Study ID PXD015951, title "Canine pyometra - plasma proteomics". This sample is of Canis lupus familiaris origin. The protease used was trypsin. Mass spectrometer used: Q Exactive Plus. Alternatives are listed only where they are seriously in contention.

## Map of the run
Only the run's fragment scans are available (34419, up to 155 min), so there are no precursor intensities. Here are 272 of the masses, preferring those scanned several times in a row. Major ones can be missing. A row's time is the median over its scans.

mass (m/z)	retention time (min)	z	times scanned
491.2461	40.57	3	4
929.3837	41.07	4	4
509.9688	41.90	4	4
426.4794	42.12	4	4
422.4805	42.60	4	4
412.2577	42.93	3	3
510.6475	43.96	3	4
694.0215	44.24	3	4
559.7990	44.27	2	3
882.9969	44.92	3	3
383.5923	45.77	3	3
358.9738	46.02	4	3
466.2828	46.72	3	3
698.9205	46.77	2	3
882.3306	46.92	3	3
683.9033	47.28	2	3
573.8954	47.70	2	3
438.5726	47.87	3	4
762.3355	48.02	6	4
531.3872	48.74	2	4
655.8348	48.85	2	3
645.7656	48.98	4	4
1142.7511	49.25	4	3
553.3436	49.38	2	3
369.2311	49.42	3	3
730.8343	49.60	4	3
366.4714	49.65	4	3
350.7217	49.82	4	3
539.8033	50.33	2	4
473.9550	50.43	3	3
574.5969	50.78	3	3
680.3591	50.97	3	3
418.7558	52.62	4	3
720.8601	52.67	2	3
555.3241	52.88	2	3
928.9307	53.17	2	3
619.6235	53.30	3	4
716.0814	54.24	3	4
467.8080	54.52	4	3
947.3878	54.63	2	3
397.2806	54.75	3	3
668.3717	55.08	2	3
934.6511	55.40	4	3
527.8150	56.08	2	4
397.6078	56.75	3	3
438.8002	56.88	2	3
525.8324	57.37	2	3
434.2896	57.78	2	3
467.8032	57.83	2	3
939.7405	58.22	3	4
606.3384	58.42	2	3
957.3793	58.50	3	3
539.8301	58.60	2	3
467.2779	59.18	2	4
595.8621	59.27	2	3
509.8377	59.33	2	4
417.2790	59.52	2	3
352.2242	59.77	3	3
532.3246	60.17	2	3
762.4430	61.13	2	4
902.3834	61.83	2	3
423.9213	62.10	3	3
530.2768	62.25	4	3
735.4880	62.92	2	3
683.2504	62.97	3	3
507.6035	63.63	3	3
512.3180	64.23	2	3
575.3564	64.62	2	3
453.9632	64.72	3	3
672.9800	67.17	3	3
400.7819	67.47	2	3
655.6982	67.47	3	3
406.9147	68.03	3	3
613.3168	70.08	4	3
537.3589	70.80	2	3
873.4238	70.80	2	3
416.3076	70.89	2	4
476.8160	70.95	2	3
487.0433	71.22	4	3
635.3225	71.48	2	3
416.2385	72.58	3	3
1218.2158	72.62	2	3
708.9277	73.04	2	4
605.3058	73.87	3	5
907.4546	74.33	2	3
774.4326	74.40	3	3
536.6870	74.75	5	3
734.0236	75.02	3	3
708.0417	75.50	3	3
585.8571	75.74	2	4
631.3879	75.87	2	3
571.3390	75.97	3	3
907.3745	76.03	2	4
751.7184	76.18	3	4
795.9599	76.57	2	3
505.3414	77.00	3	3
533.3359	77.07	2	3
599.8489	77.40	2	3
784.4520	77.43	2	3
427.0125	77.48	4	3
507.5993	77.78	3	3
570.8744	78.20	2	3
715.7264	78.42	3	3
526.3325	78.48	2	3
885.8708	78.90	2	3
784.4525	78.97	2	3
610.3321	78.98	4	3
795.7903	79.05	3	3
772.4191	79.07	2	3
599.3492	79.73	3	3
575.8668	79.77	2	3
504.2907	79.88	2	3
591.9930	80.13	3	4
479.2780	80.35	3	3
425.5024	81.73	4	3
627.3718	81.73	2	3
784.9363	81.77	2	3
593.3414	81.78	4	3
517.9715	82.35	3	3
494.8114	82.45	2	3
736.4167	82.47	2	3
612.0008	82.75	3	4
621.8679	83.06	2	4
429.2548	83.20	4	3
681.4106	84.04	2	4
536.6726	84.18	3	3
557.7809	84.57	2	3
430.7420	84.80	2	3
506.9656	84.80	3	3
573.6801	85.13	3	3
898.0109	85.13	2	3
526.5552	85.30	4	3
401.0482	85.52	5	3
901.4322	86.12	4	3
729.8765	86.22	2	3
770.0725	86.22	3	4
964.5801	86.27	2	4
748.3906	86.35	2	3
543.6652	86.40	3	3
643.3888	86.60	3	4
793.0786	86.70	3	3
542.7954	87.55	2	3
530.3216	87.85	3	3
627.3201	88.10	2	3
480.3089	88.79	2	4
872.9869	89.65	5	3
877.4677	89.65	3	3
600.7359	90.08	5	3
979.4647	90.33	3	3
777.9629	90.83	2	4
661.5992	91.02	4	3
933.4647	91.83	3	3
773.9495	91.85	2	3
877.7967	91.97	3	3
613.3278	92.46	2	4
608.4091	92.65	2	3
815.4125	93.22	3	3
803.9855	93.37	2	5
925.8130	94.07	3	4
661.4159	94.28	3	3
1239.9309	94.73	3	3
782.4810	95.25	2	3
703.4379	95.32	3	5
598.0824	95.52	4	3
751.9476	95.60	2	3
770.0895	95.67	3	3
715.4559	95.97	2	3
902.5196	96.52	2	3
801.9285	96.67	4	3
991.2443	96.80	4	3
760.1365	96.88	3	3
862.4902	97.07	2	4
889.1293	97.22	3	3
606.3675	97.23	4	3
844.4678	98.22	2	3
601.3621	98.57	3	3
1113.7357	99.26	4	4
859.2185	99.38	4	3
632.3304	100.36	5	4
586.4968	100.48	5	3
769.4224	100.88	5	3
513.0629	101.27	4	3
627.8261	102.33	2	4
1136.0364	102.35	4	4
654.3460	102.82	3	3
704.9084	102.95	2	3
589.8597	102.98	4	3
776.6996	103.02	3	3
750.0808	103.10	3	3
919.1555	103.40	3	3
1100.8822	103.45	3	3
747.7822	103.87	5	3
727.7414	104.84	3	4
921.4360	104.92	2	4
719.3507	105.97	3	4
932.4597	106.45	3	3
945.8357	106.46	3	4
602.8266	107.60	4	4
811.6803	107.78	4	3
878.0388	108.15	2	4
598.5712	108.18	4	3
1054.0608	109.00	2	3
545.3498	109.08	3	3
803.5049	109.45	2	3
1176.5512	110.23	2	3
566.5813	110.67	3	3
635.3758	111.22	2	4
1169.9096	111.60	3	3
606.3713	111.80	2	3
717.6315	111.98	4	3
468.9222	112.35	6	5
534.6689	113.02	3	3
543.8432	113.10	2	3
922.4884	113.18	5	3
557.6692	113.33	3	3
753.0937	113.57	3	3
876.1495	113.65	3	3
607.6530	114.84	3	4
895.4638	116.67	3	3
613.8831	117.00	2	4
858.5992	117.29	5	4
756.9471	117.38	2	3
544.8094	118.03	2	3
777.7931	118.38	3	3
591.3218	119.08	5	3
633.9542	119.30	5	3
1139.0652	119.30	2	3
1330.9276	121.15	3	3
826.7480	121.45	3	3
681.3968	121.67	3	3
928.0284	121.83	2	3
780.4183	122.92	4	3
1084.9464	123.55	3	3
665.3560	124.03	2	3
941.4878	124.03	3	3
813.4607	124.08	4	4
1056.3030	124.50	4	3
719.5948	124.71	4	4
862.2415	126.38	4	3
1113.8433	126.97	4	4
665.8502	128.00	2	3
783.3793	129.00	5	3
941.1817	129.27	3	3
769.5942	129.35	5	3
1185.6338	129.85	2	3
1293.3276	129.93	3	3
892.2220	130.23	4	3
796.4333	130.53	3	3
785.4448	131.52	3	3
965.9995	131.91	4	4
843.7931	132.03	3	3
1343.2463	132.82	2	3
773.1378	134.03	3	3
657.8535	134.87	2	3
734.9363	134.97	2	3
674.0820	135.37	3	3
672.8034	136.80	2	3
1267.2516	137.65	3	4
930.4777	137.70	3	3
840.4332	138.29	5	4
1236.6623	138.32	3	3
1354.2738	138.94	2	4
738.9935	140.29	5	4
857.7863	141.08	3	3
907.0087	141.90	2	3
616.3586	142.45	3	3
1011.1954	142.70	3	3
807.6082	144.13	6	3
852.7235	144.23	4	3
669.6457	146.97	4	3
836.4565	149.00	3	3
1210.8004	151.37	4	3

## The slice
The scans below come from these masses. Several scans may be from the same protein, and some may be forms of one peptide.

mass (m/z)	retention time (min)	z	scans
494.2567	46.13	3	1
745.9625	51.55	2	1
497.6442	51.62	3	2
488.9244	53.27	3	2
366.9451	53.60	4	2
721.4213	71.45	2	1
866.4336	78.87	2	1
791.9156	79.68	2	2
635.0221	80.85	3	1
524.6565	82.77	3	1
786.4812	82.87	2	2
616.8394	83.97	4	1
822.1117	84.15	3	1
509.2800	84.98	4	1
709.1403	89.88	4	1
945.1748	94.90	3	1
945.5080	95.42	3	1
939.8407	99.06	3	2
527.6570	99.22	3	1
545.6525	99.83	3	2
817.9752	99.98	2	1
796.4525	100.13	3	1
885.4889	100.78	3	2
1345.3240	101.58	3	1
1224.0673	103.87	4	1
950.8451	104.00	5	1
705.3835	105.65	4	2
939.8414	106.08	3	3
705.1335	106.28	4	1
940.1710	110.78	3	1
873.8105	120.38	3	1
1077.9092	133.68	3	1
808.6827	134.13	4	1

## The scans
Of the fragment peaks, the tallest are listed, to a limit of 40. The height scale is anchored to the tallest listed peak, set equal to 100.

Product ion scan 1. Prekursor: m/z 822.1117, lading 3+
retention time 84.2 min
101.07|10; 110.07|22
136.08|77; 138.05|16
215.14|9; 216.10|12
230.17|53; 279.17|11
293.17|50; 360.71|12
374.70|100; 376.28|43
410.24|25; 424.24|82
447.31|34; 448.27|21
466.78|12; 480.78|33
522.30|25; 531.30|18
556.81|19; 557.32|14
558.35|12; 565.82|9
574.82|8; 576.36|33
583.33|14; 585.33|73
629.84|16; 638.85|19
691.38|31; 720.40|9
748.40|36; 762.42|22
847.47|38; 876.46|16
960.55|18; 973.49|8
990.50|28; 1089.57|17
Proposed peptide: [+229.1629]-FAHYVITSQVVNNADEAK[+229.1629]
Assignment confidence: confident, 99%
Matched peaks: {"376.28": "y1", "447.31": "y2", "576.36": "y3", "691.38": "y4", "762.42": "y5", "876.46": "y6", "990.50": "y7", "1089.57": "y8", "585.33": "b3", "293.17": "b3^2", "748.40": "b4", "374.70": "b4^2", "847.47": "b5", "424.24": "b5^2", "960.55": "b6", "480.78": "b6^2", "531.30": "b7^2", "574.82": "b8^2", "638.85": "b9^2", "558.35": "y3-H2O", "973.49": "y7-NH3", "522.30": "b7-H2O^2", "565.82": "b8-H2O^2", "629.84": "b9-H2O^2", "720.40": "a4", "215.14": "int(IT)", "216.10": "int(SQ)", "101.07": "Imm-Q", "110.07": "Imm-H", "136.08": "Imm-Y", "230.17": "cleaved tag"}

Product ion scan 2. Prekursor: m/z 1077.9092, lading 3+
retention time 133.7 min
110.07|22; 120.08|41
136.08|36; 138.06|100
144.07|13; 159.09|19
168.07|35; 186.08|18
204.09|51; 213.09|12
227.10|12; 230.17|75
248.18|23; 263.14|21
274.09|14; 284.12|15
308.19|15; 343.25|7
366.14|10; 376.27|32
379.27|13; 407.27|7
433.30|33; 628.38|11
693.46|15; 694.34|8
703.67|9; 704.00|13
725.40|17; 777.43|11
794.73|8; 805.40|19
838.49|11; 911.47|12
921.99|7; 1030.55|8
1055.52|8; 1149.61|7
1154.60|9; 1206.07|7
Proposed peptide: [+229.1629]-ILGDMRPGDYFDLVLFGSEVQSWK[+229.1629] selected as M+1
Assignment confidence: likely, 80%
Matched peaks: {"376.27": "y1", "777.43": "y4", "1149.61": "y8", "343.25": "b1", "628.38": "b4", "805.40": "b12^2", "911.47": "b14^2", "120.08": "Imm-F", "136.08": "Imm-Y", "159.09": "Imm-W", "230.17": "cleaved tag"}

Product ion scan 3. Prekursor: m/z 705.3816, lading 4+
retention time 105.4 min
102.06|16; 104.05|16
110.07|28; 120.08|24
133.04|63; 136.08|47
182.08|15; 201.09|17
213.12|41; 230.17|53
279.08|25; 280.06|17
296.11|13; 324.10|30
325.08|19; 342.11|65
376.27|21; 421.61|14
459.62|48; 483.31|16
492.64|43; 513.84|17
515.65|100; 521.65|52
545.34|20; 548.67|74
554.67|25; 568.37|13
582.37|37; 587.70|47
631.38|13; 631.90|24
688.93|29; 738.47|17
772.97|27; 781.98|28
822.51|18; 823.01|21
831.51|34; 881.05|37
Proposed peptide: [+229.1629]-LAGK[+229.1629]PTHVNVSVVMAEVDGIC[+57.0215]Y selected as M+1
Assignment confidence: confident, 99%
Matched peaks: {"182.08": "y1", "342.11": "y2", "513.84": "b6^2", "582.37": "b7^2", "631.90": "b8^2", "421.61": "b8^3", "688.93": "b9^2", "459.62": "b9^3", "738.47": "b10^2", "492.64": "b10^3", "781.98": "b11^2", "521.65": "b11^3", "831.51": "b12^2", "554.67": "b12^3", "881.05": "b13^2", "587.70": "b13^3", "631.38": "b14^3", "324.10": "y2-H2O", "772.97": "b11-H2O^2", "822.51": "b12-H2O^2", "201.09": "int(AE)", "102.06": "Imm-E", "104.05": "Imm-M", "110.07": "Imm-H", "133.04": "Imm-C(cam)", "136.08": "Imm-Y", "230.17": "cleaved tag", "823.01": "b12-H2O^2 iso1"}

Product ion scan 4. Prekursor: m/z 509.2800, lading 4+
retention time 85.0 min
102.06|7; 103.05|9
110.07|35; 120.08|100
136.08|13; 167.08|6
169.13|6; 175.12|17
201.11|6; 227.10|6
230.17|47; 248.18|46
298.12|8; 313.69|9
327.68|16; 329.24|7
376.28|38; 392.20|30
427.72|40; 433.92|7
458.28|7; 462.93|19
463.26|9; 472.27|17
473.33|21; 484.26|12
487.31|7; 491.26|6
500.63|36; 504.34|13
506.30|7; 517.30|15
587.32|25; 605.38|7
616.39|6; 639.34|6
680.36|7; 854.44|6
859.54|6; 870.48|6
Proposed peptide: [+229.1629]-MVGHEALPMSFTQK[+229.1629]
Assignment confidence: confident, 99%
Matched peaks: {"376.28": "y1", "504.34": "y2", "605.38": "y3", "517.30": "b3", "327.68": "b4^2", "392.20": "b5^2", "854.44": "b6", "427.72": "b6^2", "484.26": "b7^2", "487.31": "y2-NH3", "102.06": "Imm-E", "110.07": "Imm-H", "120.08": "Imm-F", "230.17": "cleaved tag"}

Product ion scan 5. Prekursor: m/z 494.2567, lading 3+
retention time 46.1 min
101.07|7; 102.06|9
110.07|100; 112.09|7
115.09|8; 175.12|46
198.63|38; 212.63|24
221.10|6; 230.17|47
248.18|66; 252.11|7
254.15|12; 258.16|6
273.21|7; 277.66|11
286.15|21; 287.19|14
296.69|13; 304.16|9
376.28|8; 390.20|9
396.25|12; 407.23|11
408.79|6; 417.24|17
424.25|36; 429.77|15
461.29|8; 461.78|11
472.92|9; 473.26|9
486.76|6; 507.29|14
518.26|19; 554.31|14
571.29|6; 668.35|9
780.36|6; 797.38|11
Proposed peptide: [+229.1629]-GHM[+15.9949]LENHIER
Assignment confidence: confident, 99%
Matched peaks: {"175.12": "y1", "304.16": "y2", "417.24": "y3", "554.31": "y4", "277.66": "y4^2", "668.35": "y5", "797.38": "y6", "287.19": "b1", "424.25": "b2", "212.63": "b2^2", "571.29": "b3", "286.15": "b3^2", "780.36": "y6-NH3", "507.29": "b3-CH4SO", "396.25": "a2", "472.92": "precursor-CH4SO^3", "252.11": "int(NH)", "102.06": "Imm-E", "110.07": "Imm-H", "112.09": "Imm-R-NH3", "230.17": "cleaved tag", "473.26": "precursor-CH4SO^3 iso1"}

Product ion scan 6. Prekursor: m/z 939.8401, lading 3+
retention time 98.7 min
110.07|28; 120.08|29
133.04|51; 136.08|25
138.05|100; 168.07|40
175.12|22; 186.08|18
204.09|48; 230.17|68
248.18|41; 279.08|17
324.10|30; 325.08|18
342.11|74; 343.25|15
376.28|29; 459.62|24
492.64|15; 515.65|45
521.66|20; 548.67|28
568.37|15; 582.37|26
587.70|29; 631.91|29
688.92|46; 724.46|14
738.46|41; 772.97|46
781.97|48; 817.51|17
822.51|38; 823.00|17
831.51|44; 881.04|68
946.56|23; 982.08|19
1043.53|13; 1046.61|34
Proposed peptide: [+229.1629]-LAGK[+229.1629]PTHVNVSVVMAEVDGIC[+57.0215]Y
Assignment confidence: confident, 99%
Matched peaks: {"342.11": "y2", "343.25": "b1", "582.37": "b7^2", "631.91": "b8^2", "688.92": "b9^2", "738.46": "b10^2", "781.97": "b11^2", "831.51": "b12^2", "881.04": "b13^2", "946.56": "b14^2", "982.08": "b15^2", "1046.61": "b16^2", "324.10": "y2-H2O", "772.97": "b11-H2O^2", "822.51": "b12-H2O^2", "823.00": "b12-NH3^2", "110.07": "Imm-H", "133.04": "Imm-C(cam)", "136.08": "Imm-Y", "230.17": "cleaved tag"}

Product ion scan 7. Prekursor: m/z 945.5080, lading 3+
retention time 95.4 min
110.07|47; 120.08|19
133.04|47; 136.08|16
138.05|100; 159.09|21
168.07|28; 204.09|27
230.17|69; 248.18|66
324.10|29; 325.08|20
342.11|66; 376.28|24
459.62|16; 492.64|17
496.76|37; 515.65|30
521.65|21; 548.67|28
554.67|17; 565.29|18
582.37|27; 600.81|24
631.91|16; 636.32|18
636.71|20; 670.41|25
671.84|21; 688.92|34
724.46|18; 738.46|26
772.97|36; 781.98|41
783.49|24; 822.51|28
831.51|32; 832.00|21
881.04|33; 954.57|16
Proposed peptide: [+229.1629]-LAGK[+229.1629]PTHVNVSVVM[+15.9949]AEVDGIC[+57.0215]Y selected as M+1
Assignment confidence: probable, 90%
Matched peaks: {"342.11": "y2", "582.37": "b7^2", "631.91": "b8^2", "688.92": "b9^2", "738.46": "b10^2", "781.98": "b11^2", "831.51": "b12^2", "881.04": "b13^2", "954.57": "b14^2", "324.10": "y2-H2O", "772.97": "b11-H2O^2", "822.51": "b12-H2O^2", "110.07": "Imm-H", "133.04": "Imm-C(cam)", "136.08": "Imm-Y", "230.17": "cleaved tag"}

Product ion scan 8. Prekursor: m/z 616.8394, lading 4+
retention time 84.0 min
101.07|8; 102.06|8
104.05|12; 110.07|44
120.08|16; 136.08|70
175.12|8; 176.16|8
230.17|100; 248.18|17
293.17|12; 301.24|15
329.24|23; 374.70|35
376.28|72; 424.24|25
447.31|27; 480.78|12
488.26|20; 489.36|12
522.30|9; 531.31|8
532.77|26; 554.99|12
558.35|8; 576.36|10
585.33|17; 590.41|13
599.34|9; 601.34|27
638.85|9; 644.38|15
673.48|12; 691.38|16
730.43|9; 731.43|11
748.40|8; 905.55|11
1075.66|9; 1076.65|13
Same neutral mass as scan 1, at another charge and at about the same time. Recurring here: scan 1's b5^2, b6^2, b7^2, b9^2, y1, y2, y3 and y4.
Proposed peptide: [+229.1629]-FAHYVITSQVVNNADEAK[+229.1629]
Assignment confidence: confident, 99%
Matched peaks: {"376.28": "y1", "447.31": "y2", "576.36": "y3", "691.38": "y4", "585.33": "b3", "293.17": "b3^2", "748.40": "b4", "374.70": "b4^2", "424.24": "b5^2", "480.78": "b6^2", "531.31": "b7^2", "638.85": "b9^2", "558.35": "y3-H2O", "522.30": "b7-H2O^2", "101.07": "Imm-Q", "102.06": "Imm-E", "110.07": "Imm-H", "120.08": "Imm-F", "136.08": "Imm-Y", "230.17": "cleaved tag"}

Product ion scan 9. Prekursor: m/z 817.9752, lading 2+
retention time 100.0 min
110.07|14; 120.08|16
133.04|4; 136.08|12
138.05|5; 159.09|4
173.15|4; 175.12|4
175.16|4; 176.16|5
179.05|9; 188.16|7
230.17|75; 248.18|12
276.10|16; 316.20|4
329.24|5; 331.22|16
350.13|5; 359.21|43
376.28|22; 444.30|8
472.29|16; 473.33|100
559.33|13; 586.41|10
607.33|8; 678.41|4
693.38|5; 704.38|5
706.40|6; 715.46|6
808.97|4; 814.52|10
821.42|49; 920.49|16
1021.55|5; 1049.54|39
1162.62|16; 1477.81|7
Proposed peptide: [+229.1629]-EISFDVEIPK[+229.1629]
Assignment confidence: confident, 99%
Matched peaks: {"376.28": "y1", "473.33": "y2", "586.41": "y3", "715.46": "y4", "814.52": "y5", "359.21": "b1", "472.29": "b2", "559.33": "b3", "706.40": "b4", "821.42": "b5", "920.49": "b6", "1049.54": "b7", "1162.62": "b8", "331.22": "a1", "444.30": "a2", "678.41": "a4", "1021.55": "a7", "808.97": "precursor-H2O^2", "350.13": "int(SFD)", "120.08": "Imm-F", "230.17": "cleaved tag"}

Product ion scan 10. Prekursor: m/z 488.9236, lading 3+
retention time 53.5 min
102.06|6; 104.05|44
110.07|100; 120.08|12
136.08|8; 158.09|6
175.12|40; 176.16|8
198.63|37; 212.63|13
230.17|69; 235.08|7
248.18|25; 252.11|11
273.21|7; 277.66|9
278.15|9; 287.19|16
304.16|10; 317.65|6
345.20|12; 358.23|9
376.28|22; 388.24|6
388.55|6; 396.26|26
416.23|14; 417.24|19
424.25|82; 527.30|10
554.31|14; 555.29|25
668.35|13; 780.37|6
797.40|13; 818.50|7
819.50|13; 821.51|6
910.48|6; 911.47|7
Compared with scan 5, the neutral mass is about 16.00 Da lighter. Recurring here: that scan's b2^2, y1, y2, y3, y4, y4^2, y5 and y6. Moved by the same mass, divided by the ion's charge: scan 5's b3 to 555.29, b3^2 to 278.15.
Proposed peptide: [+229.1629]-GHMLENHIER
Assignment confidence: confident, 99%
Matched peaks: {"175.12": "y1", "304.16": "y2", "417.24": "y3", "554.31": "y4", "277.66": "y4^2", "668.35": "y5", "797.40": "y6", "910.48": "y7", "287.19": "b1", "424.25": "b2", "212.63": "b2^2", "555.29": "b3", "278.15": "b3^2", "911.47": "b6", "158.09": "y1-NH3", "780.37": "y6-NH3", "396.26": "a2", "527.30": "a3", "252.11": "int(NH)", "102.06": "Imm-E", "104.05": "Imm-M", "110.07": "Imm-H", "230.17": "cleaved tag"}

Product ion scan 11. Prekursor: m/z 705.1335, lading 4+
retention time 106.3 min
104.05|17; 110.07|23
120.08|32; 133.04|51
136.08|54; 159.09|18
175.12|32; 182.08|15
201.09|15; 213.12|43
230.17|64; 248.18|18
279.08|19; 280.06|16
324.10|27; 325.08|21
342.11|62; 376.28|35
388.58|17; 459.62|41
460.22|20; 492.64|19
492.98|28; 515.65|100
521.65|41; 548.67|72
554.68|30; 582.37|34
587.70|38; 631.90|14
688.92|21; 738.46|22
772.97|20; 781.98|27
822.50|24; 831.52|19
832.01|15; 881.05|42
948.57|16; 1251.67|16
The same neutral mass as scan 6, in a different charge state, but 8 min later. Recurring here: that scan's b7^2, b8^2, b9^2, b10^2, b11^2, b12^2, b13^2 and y2.
Proposed peptide: [+229.1629]-LAGK[+229.1629]PTHVNVSVVMAEVDGIC[+57.0215]Y
Assignment confidence: probable, 90%
Matched peaks: {"182.08": "y1", "342.11": "y2", "582.37": "b7^2", "388.58": "b7^3", "631.90": "b8^2", "688.92": "b9^2", "459.62": "b9^3", "738.46": "b10^2", "492.64": "b10^3", "781.98": "b11^2", "521.65": "b11^3", "831.52": "b12^2", "554.68": "b12^3", "881.05": "b13^2", "587.70": "b13^3", "324.10": "y2-H2O", "772.97": "b11-H2O^2", "822.50": "b12-H2O^2", "201.09": "int(AE)", "104.05": "Imm-M", "110.07": "Imm-H", "133.04": "Imm-C(cam)", "136.08": "Imm-Y", "230.17": "cleaved tag", "492.98": "b10^3 iso1"}

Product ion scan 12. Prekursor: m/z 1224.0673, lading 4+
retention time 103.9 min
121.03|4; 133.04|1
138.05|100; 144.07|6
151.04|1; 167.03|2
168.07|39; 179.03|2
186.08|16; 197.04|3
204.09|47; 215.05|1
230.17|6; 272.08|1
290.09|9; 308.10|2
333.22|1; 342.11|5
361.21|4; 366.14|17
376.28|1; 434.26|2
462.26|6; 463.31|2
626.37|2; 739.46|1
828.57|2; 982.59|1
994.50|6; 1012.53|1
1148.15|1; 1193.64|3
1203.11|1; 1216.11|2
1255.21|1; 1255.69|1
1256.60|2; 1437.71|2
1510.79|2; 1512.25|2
Proposed peptide: unassigned

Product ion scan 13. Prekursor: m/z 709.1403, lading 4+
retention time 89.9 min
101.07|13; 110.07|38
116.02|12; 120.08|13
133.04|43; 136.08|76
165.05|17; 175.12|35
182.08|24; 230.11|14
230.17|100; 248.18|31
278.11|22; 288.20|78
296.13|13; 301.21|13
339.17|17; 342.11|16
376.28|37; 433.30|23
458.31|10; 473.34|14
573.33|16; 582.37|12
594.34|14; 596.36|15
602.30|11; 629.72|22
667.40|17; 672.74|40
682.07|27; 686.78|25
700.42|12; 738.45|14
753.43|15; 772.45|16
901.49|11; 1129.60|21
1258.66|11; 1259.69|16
Compared with scan 11, this peptide measures about 16.03 Da heavier. Shared peaks include scan 11's b7^2, b10^2, y1 and y2.
Proposed peptide: [+229.1629]-LAGK[+229.1629]PTHVNVSVVM[+15.9949]AEVDGIC[+57.0215]Y
Assignment confidence: possible, 60%
Matched peaks: {"182.08": "y1", "342.11": "y2", "582.37": "b7^2", "738.45": "b10^2", "110.07": "Imm-H", "133.04": "Imm-C(cam)", "136.08": "Imm-Y", "230.17": "cleaved tag"}

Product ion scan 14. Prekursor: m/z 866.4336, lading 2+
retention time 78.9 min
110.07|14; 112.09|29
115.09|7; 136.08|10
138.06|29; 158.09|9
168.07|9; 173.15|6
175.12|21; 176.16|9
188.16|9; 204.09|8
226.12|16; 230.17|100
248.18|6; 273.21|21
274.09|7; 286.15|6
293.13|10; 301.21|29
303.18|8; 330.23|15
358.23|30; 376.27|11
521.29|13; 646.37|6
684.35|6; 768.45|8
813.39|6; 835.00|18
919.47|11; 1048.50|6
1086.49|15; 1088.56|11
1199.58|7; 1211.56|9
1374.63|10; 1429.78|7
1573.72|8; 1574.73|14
Proposed peptide: [+229.1629]-QYYEGSEIMVAGR
Assignment confidence: confident, 99%
Matched peaks: {"175.12": "y1", "303.18": "y3", "646.37": "y6", "919.47": "y9", "1048.50": "y10", "1211.56": "y11", "1374.63": "y12", "358.23": "b1", "521.29": "b2", "684.35": "b3", "813.39": "b4", "1086.49": "b7", "1199.58": "b8", "158.09": "y1-NH3", "286.15": "y3-NH3", "330.23": "a1", "112.09": "Imm-R-NH3", "136.08": "Imm-Y", "230.17": "cleaved tag"}

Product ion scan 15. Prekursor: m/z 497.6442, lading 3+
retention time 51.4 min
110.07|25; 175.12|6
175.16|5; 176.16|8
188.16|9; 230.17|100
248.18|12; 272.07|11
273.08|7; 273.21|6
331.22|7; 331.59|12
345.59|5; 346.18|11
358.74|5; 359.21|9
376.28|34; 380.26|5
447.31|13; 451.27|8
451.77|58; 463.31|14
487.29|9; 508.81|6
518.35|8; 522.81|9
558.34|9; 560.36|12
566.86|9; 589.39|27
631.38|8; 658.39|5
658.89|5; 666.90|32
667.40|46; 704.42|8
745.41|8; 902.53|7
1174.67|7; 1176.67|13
Proposed peptide: [+229.1629]-EK[+229.1629]ADAAAK[+229.1629]
Assignment confidence: confident, 99%
Matched peaks: {"376.28": "y1", "447.31": "y2", "518.35": "y3", "589.39": "y4", "704.42": "y5", "566.86": "y7^2", "359.21": "b1", "358.74": "b2^2", "902.53": "b4", "451.77": "b4^2", "487.29": "b5^2", "522.81": "b6^2", "558.34": "b7^2", "331.22": "a1", "230.17": "cleaved tag"}

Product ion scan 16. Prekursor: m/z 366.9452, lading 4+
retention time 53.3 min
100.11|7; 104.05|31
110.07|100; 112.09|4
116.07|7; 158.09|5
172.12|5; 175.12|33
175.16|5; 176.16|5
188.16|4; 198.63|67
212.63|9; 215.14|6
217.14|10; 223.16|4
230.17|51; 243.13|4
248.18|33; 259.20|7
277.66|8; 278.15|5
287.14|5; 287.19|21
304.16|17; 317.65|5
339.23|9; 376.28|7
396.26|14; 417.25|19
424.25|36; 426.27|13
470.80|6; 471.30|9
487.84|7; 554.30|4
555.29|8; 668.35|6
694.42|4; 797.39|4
Same neutral mass as scan 10, at another charge and at about the same time. The peaks in common include scan 10's b3^2, y1, y2, y3, y4, y4^2, y5 and y6.
Proposed peptide: [+229.1629]-GHMLENHIER
Assignment confidence: confident, 99%
Matched peaks: {"175.12": "y1", "304.16": "y2", "417.25": "y3", "554.30": "y4", "277.66": "y4^2", "668.35": "y5", "797.39": "y6", "287.19": "b1", "424.25": "b2", "212.63": "b2^2", "555.29": "b3", "278.15": "b3^2", "158.09": "y1-NH3", "287.14": "y2-NH3", "259.20": "a1", "396.26": "a2", "215.14": "int(LE-CO)", "243.13": "int(LE)", "104.05": "Imm-M", "110.07": "Imm-H", "112.09": "Imm-R-NH3", "230.17": "cleaved tag"}

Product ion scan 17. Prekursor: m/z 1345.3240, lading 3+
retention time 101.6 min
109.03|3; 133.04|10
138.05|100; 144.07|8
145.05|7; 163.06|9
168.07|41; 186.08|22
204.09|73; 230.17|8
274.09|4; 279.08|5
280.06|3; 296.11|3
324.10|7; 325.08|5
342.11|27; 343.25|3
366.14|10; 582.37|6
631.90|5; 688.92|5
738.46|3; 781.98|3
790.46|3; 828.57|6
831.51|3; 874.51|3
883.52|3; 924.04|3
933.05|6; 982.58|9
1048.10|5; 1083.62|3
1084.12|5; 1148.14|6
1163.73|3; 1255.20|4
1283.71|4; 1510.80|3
Proposed peptide: no reliable match

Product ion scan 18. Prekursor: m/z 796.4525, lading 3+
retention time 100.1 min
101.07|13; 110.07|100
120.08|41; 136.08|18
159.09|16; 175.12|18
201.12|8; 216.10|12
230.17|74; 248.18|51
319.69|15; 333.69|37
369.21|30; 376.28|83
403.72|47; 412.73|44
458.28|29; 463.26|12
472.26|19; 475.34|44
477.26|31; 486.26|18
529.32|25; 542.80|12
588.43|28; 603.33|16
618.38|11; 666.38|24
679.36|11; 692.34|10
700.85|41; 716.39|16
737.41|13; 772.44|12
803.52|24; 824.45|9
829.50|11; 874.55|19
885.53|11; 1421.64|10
Proposed peptide: [+229.1629]-LDAHASFLSNDLASQLVK[+229.1629]
Assignment confidence: confident, 99%
Matched peaks: {"376.28": "y1", "475.34": "y2", "588.43": "y3", "803.52": "y5", "874.55": "y6", "458.28": "b2", "529.32": "b3", "666.38": "b4", "333.69": "b4^2", "737.41": "b5", "369.21": "b5^2", "824.45": "b6", "412.73": "b6^2", "486.26": "b7^2", "542.80": "b8^2", "700.85": "b11^2", "403.72": "b6-H2O^2", "477.26": "b7-H2O^2", "692.34": "b11-NH3^2", "201.12": "int(LS)", "216.10": "int(SQ)", "101.07": "Imm-Q", "110.07": "Imm-H", "120.08": "Imm-F", "230.17": "cleaved tag"}

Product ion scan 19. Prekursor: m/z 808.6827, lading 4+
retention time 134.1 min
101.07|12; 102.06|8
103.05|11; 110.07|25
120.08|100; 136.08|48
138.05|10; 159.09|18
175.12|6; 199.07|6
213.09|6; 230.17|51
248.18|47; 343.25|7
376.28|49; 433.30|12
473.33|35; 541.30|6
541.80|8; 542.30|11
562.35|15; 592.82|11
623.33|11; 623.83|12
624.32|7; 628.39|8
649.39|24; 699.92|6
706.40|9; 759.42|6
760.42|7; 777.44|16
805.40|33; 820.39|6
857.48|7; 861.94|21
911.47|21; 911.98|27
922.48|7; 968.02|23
Proposed peptide: [+229.1629]-ILGDMRPGDYFDLVLFGSEVQSWK[+229.1629] selected as M+1
Assignment confidence: confident, 99%
Matched peaks: {"376.28": "y1", "562.35": "y2", "649.39": "y3", "777.44": "y4", "343.25": "b1", "628.39": "b4", "759.42": "b5", "592.82": "b9^2", "805.40": "b12^2", "861.94": "b13^2", "911.47": "b14^2", "968.02": "b15^2", "760.42": "y4-NH3", "101.07": "Imm-Q", "102.06": "Imm-E", "120.08": "Imm-F", "136.08": "Imm-Y", "159.09": "Imm-W", "230.17": "cleaved tag", "911.98": "b14^2 iso1"}

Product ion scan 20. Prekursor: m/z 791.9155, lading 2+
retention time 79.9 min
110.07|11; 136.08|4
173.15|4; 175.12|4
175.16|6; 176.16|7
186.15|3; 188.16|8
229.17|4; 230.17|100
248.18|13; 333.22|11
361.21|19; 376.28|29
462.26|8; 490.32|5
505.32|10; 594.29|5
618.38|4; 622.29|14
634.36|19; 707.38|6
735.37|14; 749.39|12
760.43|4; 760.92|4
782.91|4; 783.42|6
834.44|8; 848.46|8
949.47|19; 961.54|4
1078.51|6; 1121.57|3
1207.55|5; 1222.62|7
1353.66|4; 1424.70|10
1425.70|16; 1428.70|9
Proposed peptide: [+229.1629]-MTC[+57.0215]LVDEEK[+229.1629]
Assignment confidence: confident, 99%
Matched peaks: {"376.28": "y1", "505.32": "y2", "634.36": "y3", "749.39": "y4", "848.46": "y5", "961.54": "y6", "1121.57": "y7", "1222.62": "y8", "361.21": "b1", "462.26": "b2", "622.29": "b3", "735.37": "b4", "834.44": "b5", "949.47": "b6", "1078.51": "b7", "1207.55": "b8", "333.22": "a1", "594.29": "a3", "707.38": "a4", "782.91": "precursor-H2O^2", "230.17": "cleaved tag"}

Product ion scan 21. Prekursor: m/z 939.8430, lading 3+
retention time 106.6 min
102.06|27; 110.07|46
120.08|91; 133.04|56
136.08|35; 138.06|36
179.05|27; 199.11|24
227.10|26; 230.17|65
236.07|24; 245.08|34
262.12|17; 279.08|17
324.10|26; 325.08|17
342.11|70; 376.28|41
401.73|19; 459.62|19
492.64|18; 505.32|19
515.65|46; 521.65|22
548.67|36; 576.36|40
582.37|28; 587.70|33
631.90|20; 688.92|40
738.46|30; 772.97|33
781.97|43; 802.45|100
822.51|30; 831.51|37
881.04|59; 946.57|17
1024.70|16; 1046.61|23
Same neutral mass as scan 11, at another charge and at about the same time. The peaks in common include that scan's b7^2, b8^2, b9^2, b10^2, b11^2, b12^2, b13^2 and y2.
Proposed peptide: [+229.1629]-LAGK[+229.1629]PTHVNVSVVMAEVDGIC[+57.0215]Y
Assignment confidence: probable, 90%
Matched peaks: {"342.11": "y2", "582.37": "b7^2", "631.90": "b8^2", "688.92": "b9^2", "738.46": "b10^2", "781.97": "b11^2", "831.51": "b12^2", "881.04": "b13^2", "946.57": "b14^2", "1046.61": "b16^2", "324.10": "y2-H2O", "772.97": "b11-H2O^2", "822.51": "b12-H2O^2", "102.06": "Imm-E", "110.07": "Imm-H", "133.04": "Imm-C(cam)", "136.08": "Imm-Y", "230.17": "cleaved tag"}

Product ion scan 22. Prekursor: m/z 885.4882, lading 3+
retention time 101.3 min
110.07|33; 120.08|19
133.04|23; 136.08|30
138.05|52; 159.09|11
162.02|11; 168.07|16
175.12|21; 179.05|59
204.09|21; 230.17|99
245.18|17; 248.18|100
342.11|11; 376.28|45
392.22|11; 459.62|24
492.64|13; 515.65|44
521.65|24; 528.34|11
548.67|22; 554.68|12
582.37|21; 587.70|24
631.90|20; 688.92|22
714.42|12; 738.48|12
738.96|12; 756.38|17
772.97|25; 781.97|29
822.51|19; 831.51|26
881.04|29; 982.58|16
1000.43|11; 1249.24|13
Compared with scan 6, the neutral mass is about 163.06 Da lighter. Recurring here: scan 6's b7^2, b8^2, b9^2, b11^2, b12^2 and b13^2.
Proposed peptide: [+229.1629]-LAGK[+229.1629]PTHVNVSVVMAEVDGIC[+57.0215]
Assignment confidence: probable, 90%
Matched peaks: {"179.05": "y1", "582.37": "b7^2", "631.90": "b8^2", "688.92": "b9^2", "781.97": "b11^2", "831.51": "b12^2", "881.04": "b13^2", "772.97": "b11-H2O^2", "822.51": "b12-H2O^2", "110.07": "Imm-H", "133.04": "Imm-C(cam)", "230.17": "cleaved tag"}

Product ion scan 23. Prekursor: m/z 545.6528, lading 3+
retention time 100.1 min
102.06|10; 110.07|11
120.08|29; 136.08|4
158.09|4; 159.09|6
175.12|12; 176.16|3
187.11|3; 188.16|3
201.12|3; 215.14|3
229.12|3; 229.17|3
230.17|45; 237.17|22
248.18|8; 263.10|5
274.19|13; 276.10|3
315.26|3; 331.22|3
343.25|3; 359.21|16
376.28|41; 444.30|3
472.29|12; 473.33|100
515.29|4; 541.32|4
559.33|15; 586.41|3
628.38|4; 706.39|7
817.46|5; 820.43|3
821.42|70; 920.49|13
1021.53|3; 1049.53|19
Same neutral mass as scan 9, at another charge and at about the same time. Shared peaks include scan 9's b3, b4, b5, b6, b7, y1, y2 and y3.
Proposed peptide: [+229.1629]-EISFDVEIPK[+229.1629]
Assignment confidence: confident, 99%
Matched peaks: {"376.28": "y1", "473.33": "y2", "237.17": "y2^2", "586.41": "y3", "359.21": "b1", "472.29": "b2", "559.33": "b3", "706.39": "b4", "821.42": "b5", "920.49": "b6", "1049.53": "b7", "541.32": "b3-H2O", "331.22": "a1", "444.30": "a2", "201.12": "int(IS)", "229.12": "int(VE)", "263.10": "int(FD)", "102.06": "Imm-E", "120.08": "Imm-F", "230.17": "cleaved tag"}

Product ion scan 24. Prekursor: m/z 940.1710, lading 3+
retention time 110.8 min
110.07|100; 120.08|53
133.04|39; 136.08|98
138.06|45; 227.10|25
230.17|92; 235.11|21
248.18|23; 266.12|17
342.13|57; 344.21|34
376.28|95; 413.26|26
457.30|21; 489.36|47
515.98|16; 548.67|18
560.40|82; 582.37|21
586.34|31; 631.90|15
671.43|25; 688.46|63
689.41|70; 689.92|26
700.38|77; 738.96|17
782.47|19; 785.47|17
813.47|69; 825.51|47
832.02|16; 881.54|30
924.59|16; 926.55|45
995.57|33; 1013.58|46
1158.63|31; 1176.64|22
Compared with scan 21, this peptide measures about 0.98 Da heavier. Recurring here: scan 21's b7^2 and b8^2. Moved by the same mass, divided by the ion's charge: that scan's b9^2 to 689.41, b10^2 to 738.96, b11^2 to 782.47, b13^2 to 881.54.
Proposed peptide: [+229.1629]-LAGK[+229.1629]PTHVN[+0.9840]VSVVMAEVDGIC[+57.0215]Y
Assignment confidence: possible, 60%
Matched peaks: {"582.37": "b7^2", "631.90": "b8^2", "689.41": "b9^2", "738.96": "b10^2", "782.47": "b11^2", "881.54": "b13^2", "110.07": "Imm-H", "133.04": "Imm-C(cam)", "136.08": "Imm-Y", "230.17": "cleaved tag"}

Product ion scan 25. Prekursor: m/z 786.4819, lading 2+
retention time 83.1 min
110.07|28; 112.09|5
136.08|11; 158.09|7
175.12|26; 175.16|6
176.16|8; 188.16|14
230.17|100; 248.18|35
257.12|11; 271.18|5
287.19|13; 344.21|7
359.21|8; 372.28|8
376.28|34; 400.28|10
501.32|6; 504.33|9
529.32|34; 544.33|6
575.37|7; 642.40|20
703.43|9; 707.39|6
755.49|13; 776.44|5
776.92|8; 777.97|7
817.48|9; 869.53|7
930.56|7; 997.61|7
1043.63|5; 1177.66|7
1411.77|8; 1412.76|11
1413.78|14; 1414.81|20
Proposed peptide: [+229.1629]-GIEILNQAQK[+229.1629]
Assignment confidence: confident, 99%
Matched peaks: {"376.28": "y1", "504.33": "y2", "575.37": "y3", "703.43": "y4", "817.48": "y5", "930.56": "y6", "1043.63": "y7", "287.19": "b1", "400.28": "b2", "529.32": "b3", "642.40": "b4", "755.49": "b5", "869.53": "b6", "372.28": "a2", "501.32": "a3", "777.97": "precursor-NH3^2", "230.17": "cleaved tag"}

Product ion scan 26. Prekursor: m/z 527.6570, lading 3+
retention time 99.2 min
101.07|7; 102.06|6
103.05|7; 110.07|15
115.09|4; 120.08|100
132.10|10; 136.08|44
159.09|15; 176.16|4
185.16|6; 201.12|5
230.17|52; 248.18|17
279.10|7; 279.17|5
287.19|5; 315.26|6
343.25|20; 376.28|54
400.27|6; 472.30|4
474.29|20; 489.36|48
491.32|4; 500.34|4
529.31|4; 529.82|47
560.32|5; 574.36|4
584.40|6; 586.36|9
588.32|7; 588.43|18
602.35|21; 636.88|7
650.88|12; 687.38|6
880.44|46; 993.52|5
Proposed peptide: [+229.1629]-LMQYDIVIK[+229.1629]
Assignment confidence: confident, 99%
Matched peaks: {"376.28": "y1", "489.36": "y2", "588.43": "y3", "343.25": "b1", "474.29": "b2", "602.35": "b3", "880.44": "b5", "993.52": "b6", "315.26": "a1", "574.36": "a3", "279.10": "int(YD)", "101.07": "Imm-Q", "136.08": "Imm-Y", "230.17": "cleaved tag"}

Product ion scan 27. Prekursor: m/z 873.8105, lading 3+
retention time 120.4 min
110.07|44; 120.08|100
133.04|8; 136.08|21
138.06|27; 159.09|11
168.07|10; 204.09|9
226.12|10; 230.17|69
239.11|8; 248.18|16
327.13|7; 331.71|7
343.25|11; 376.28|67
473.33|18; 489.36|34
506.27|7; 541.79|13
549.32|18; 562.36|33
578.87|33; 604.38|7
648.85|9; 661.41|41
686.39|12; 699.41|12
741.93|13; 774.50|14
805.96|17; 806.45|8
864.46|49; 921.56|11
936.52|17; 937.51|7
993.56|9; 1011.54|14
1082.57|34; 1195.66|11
Proposed peptide: [+229.1629]-TAFISDFAITADGSAFIGDIK[+229.1629] selected as M+1
Assignment confidence: confident, 99%
Matched peaks: {"376.28": "y1", "489.36": "y2", "604.38": "y3", "661.41": "y4", "774.50": "y5", "921.56": "y6", "549.32": "b3", "864.46": "b6", "1011.54": "b7", "1082.57": "b8", "1195.66": "b9", "120.08": "Imm-F", "230.17": "cleaved tag"}

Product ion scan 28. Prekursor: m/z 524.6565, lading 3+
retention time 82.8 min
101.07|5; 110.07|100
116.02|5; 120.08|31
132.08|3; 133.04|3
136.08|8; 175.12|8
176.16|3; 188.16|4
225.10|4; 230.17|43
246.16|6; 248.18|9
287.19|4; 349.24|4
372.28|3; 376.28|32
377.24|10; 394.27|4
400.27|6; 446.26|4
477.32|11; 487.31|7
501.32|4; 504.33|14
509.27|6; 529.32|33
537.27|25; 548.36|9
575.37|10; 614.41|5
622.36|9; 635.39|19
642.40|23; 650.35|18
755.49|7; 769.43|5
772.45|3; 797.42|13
The same neutral mass as scan 25, at another charge and at about the same time. The peaks in common include that scan's b1, b2, b3, b4, b5, y1, y2 and y3.
Proposed peptide: [+229.1629]-GIEILNQAQK[+229.1629]
Assignment confidence: confident, 99%
Matched peaks: {"376.28": "y1", "504.33": "y2", "575.37": "y3", "287.19": "b1", "400.27": "b2", "529.32": "b3", "642.40": "b4", "755.49": "b5", "487.31": "y2-NH3", "372.28": "a2", "501.32": "a3", "614.41": "a4", "101.07": "Imm-Q", "230.17": "cleaved tag"}
Likely co-fragmented peptide: [+229.1629]-FC[+57.0215]LFHSATK[+229.1629], charge 3, m/z 523.63; its peaks: y2 477.32, b2 537.27, y3 548.36, y4 635.39, b3 650.35, b4 797.42

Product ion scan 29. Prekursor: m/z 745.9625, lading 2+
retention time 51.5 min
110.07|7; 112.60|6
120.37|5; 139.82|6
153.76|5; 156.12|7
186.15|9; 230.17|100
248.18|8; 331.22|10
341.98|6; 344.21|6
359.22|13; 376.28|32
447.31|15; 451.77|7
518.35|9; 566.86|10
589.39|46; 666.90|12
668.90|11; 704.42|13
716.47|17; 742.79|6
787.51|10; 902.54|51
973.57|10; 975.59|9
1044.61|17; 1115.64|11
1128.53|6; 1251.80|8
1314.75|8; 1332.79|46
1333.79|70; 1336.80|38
The same neutral mass as scan 15, at another charge and at about the same time. The peaks in common include that scan's b4, b4^2, y1, y2, y3, y4, y5 and y7^2.
Proposed peptide: [+229.1629]-EK[+229.1629]ADAAAK[+229.1629]
Assignment confidence: confident, 99%
Matched peaks: {"376.28": "y1", "447.31": "y2", "518.35": "y3", "589.39": "y4", "704.42": "y5", "566.86": "y7^2", "359.22": "b1", "716.47": "b2", "787.51": "b3", "902.54": "b4", "451.77": "b4^2", "973.57": "b5", "1044.61": "b6", "1115.64": "b7", "331.22": "a1", "230.17": "cleaved tag"}

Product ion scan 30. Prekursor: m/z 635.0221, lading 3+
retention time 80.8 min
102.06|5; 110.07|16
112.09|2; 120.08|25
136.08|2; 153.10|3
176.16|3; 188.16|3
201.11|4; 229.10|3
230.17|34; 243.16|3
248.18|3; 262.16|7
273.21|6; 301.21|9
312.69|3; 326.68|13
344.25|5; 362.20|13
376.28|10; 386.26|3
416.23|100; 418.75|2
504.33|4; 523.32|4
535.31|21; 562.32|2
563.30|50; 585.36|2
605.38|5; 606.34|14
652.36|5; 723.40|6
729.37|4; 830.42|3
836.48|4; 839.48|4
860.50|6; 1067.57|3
Relative to scan 4, the neutral mass is about 131.05 Da lighter. Shared peaks include that scan's y1, y2 and y3. Shifted by that mass, divided by the ion's charge: that scan's b3 to 386.26 (b2 here), b4^2 to 262.16 (b3^2 here), b5^2 to 326.68 (b4^2 here), b6 to 723.40 (b5 here), b6^2 to 362.20 (b5^2 here).
Proposed peptide: [+229.1629]-VGHEALPMSFTQK[+229.1629]
Assignment confidence: confident, 99%
Matched peaks: {"376.28": "y1", "504.33": "y2", "605.38": "y3", "839.48": "y5", "1067.57": "y7", "386.26": "b2", "523.32": "b3", "262.16": "b3^2", "652.36": "b4", "326.68": "b4^2", "723.40": "b5", "362.20": "b5^2", "836.48": "b6", "418.75": "b6^2", "102.06": "Imm-E", "110.07": "Imm-H", "120.08": "Imm-F", "230.17": "cleaved tag"}

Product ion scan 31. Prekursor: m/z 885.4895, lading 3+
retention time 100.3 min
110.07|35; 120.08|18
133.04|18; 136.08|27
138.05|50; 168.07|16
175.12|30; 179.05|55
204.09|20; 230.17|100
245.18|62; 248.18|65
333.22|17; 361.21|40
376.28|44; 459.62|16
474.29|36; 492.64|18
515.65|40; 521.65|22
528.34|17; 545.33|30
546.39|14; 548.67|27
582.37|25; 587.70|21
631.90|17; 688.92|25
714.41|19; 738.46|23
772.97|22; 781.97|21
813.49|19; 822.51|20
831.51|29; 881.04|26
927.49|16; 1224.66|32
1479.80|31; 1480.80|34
The same precursor as scan 22. Recurring here: scan 22's b7^2, b8^2, b9^2, b11^2, b12^2, b13^2 and y1.
Proposed peptide: [+229.1629]-LAGK[+229.1629]PTHVNVSVVMAEVDGIC[+57.0215]
Assignment confidence: probable, 90%
Matched peaks: {"179.05": "y1", "582.37": "b7^2", "631.90": "b8^2", "688.92": "b9^2", "738.46": "b10^2", "781.97": "b11^2", "831.51": "b12^2", "881.04": "b13^2", "772.97": "b11-H2O^2", "822.51": "b12-H2O^2", "110.07": "Imm-H", "133.04": "Imm-C(cam)", "230.17": "cleaved tag"}

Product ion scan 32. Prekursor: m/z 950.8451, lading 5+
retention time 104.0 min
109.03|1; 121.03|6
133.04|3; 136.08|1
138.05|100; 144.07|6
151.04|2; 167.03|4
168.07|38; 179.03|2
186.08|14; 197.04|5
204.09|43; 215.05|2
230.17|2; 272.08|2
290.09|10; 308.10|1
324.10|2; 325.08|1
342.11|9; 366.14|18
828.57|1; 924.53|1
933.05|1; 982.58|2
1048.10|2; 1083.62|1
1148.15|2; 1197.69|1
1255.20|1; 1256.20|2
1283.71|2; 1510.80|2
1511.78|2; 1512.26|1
Proposed peptide: unidentified

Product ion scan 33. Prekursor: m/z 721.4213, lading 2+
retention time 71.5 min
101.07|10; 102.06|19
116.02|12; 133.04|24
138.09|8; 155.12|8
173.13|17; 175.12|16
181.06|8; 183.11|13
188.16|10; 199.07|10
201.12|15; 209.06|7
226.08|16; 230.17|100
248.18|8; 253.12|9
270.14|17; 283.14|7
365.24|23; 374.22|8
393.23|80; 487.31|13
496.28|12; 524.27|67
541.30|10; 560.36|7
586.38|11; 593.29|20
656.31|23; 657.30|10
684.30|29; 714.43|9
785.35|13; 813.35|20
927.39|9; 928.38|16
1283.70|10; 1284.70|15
Proposed peptide: [+229.1629]-GSLVQASPANLR
Assignment confidence: probable, 90%
Matched peaks: {"175.12": "y1", "374.22": "b2", "487.31": "b3", "586.38": "b4", "714.43": "b5", "101.07": "Imm-Q", "230.17": "cleaved tag"}

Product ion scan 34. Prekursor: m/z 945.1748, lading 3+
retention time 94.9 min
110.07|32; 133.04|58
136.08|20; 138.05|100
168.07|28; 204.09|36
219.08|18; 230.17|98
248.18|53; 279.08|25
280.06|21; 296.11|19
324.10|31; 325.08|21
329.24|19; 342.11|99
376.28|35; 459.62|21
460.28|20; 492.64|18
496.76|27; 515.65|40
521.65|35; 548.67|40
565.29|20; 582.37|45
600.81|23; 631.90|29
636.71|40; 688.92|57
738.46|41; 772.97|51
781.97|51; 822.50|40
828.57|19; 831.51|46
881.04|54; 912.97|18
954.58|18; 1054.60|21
Against scan 21, the neutral mass is about 16.00 Da heavier. The peaks in common include that scan's b7^2, b8^2, b9^2, b10^2, b11^2, b12^2, b13^2 and y2. Moved by the same mass, divided by the ion's charge: that scan's b16^2 to 1054.60.
Proposed peptide: [+229.1629]-LAGK[+229.1629]PTHVNVSVVM[+15.9949]AEVDGIC[+57.0215]Y
Assignment confidence: confident, 99%
Matched peaks: {"342.11": "y2", "828.57": "b4", "582.37": "b7^2", "631.90": "b8^2", "688.92": "b9^2", "738.46": "b10^2", "781.97": "b11^2", "831.51": "b12^2", "881.04": "b13^2", "1054.60": "b16^2", "324.10": "y2-H2O", "772.97": "b11-H2O^2", "822.50": "b12-H2O^2", "219.08": "int(M[+15.9949]A)", "110.07": "Imm-H", "133.04": "Imm-C(cam)", "136.08": "Imm-Y", "230.17": "cleaved tag"}

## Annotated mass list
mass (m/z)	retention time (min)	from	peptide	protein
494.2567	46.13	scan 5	[+229.1629]-GHM[+15.9949]LENHIER	ITIH1
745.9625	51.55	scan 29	[+229.1629]-EK[+229.1629]ADAAAK[+229.1629]	ITIH1
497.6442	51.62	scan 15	[+229.1629]-EK[+229.1629]ADAAAK[+229.1629]	ITIH1
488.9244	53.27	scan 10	[+229.1629]-GHMLENHIER	ITIH1
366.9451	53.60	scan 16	[+229.1629]-GHMLENHIER	ITIH1
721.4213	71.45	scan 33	[+229.1629]-GSLVQASPANLR	ITIH1
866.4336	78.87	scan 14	[+229.1629]-QYYEGSEIMVAGR	ITIH1
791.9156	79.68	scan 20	[+229.1629]-MTC[+57.0215]LVDEEK[+229.1629]	ITIH1
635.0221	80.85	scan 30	[+229.1629]-VGHEALPMSFTQK[+229.1629]	Ig-like domain-containing protein (A0A8C0Q611)
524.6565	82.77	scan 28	[+229.1629]-GIEILNQAQK[+229.1629]	ITIH1
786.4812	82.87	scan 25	[+229.1629]-GIEILNQAQK[+229.1629]	ITIH1
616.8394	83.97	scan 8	[+229.1629]-FAHYVITSQVVNNADEAK[+229.1629]	ITIH1
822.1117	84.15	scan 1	[+229.1629]-FAHYVITSQVVNNADEAK[+229.1629]	ITIH1
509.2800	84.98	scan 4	[+229.1629]-MVGHEALPMSFTQK[+229.1629]	Ig-like domain-containing protein (A0A8C0Q611)
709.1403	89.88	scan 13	[+229.1629]-LAGK[+229.1629]PTHVNVSVVM[+15.9949]AEVDGIC[+57.0215]Y (uncertain)	Ig-like domain-containing protein (A0A8C0Q611), if the peptide is right
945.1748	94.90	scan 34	[+229.1629]-LAGK[+229.1629]PTHVNVSVVM[+15.9949]AEVDGIC[+57.0215]Y	Ig-like domain-containing protein (A0A8C0Q611)
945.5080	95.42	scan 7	[+229.1629]-LAGK[+229.1629]PTHVNVSVVM[+15.9949]AEVDGIC[+57.0215]Y selected as M+1	Ig-like domain-containing protein (A0A8C0Q611)
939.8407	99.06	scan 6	[+229.1629]-LAGK[+229.1629]PTHVNVSVVMAEVDGIC[+57.0215]Y	Ig-like domain-containing protein (A0A8C0Q611)
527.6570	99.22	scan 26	[+229.1629]-LMQYDIVIK[+229.1629]	ITIH1
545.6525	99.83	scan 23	[+229.1629]-EISFDVEIPK[+229.1629]	ITIH1
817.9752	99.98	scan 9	[+229.1629]-EISFDVEIPK[+229.1629]	ITIH1
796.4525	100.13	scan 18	[+229.1629]-LDAHASFLSNDLASQLVK[+229.1629]	ITIH1
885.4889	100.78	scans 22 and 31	[+229.1629]-LAGK[+229.1629]PTHVNVSVVMAEVDGIC[+57.0215]	Ig-like domain-containing protein (A0A8C0Q611)
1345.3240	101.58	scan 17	unknown	-
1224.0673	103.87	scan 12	unknown	-
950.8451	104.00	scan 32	unknown	-
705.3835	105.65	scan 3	[+229.1629]-LAGK[+229.1629]PTHVNVSVVMAEVDGIC[+57.0215]Y selected as M+1	Ig-like domain-containing protein (A0A8C0Q611)
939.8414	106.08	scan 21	[+229.1629]-LAGK[+229.1629]PTHVNVSVVMAEVDGIC[+57.0215]Y	Ig-like domain-containing protein (A0A8C0Q611)
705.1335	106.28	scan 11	[+229.1629]-LAGK[+229.1629]PTHVNVSVVMAEVDGIC[+57.0215]Y	Ig-like domain-containing protein (A0A8C0Q611)
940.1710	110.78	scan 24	[+229.1629]-LAGK[+229.1629]PTHVN[+0.9840]VSVVMAEVDGIC[+57.0215]Y (uncertain)	Ig-like domain-containing protein (A0A8C0Q611), if the peptide is right
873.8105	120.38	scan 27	[+229.1629]-TAFISDFAITADGSAFIGDIK[+229.1629] selected as M+1	ITIH1
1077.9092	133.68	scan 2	[+229.1629]-ILGDMRPGDYFDLVLFGSEVQSWK[+229.1629] selected as M+1 (uncertain)	ITIH1, if the peptide is right
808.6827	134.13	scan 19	[+229.1629]-ILGDMRPGDYFDLVLFGSEVQSWK[+229.1629] selected as M+1	ITIH1

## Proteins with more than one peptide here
- Scans 1, 5, 8, 9, 10, 14, 15, 16, 18, 19, 20, 23, 25, 26, 27, 28, 29 and 33: 12 peptides of Inter-alpha-trypsin inhibitor heavy chain H1 (ITIH1, A0A8I3Q1V1). These scans cover residues 65-113, 171-179, 204-221, 317-352, 376-385, 501-513, 537-545, 554-563 and 584-591 of its 910 residues. Scan 2 may belong here too.
- Scans 3, 4, 6, 7, 11, 21, 22, 30, 31 and 34: 4 peptides of Ig-like domain-containing protein (A0A8C0Q611). These scans cover residues 413-426 and 431-452 of its 452 residues. Scans 13 and 24 may belong here too.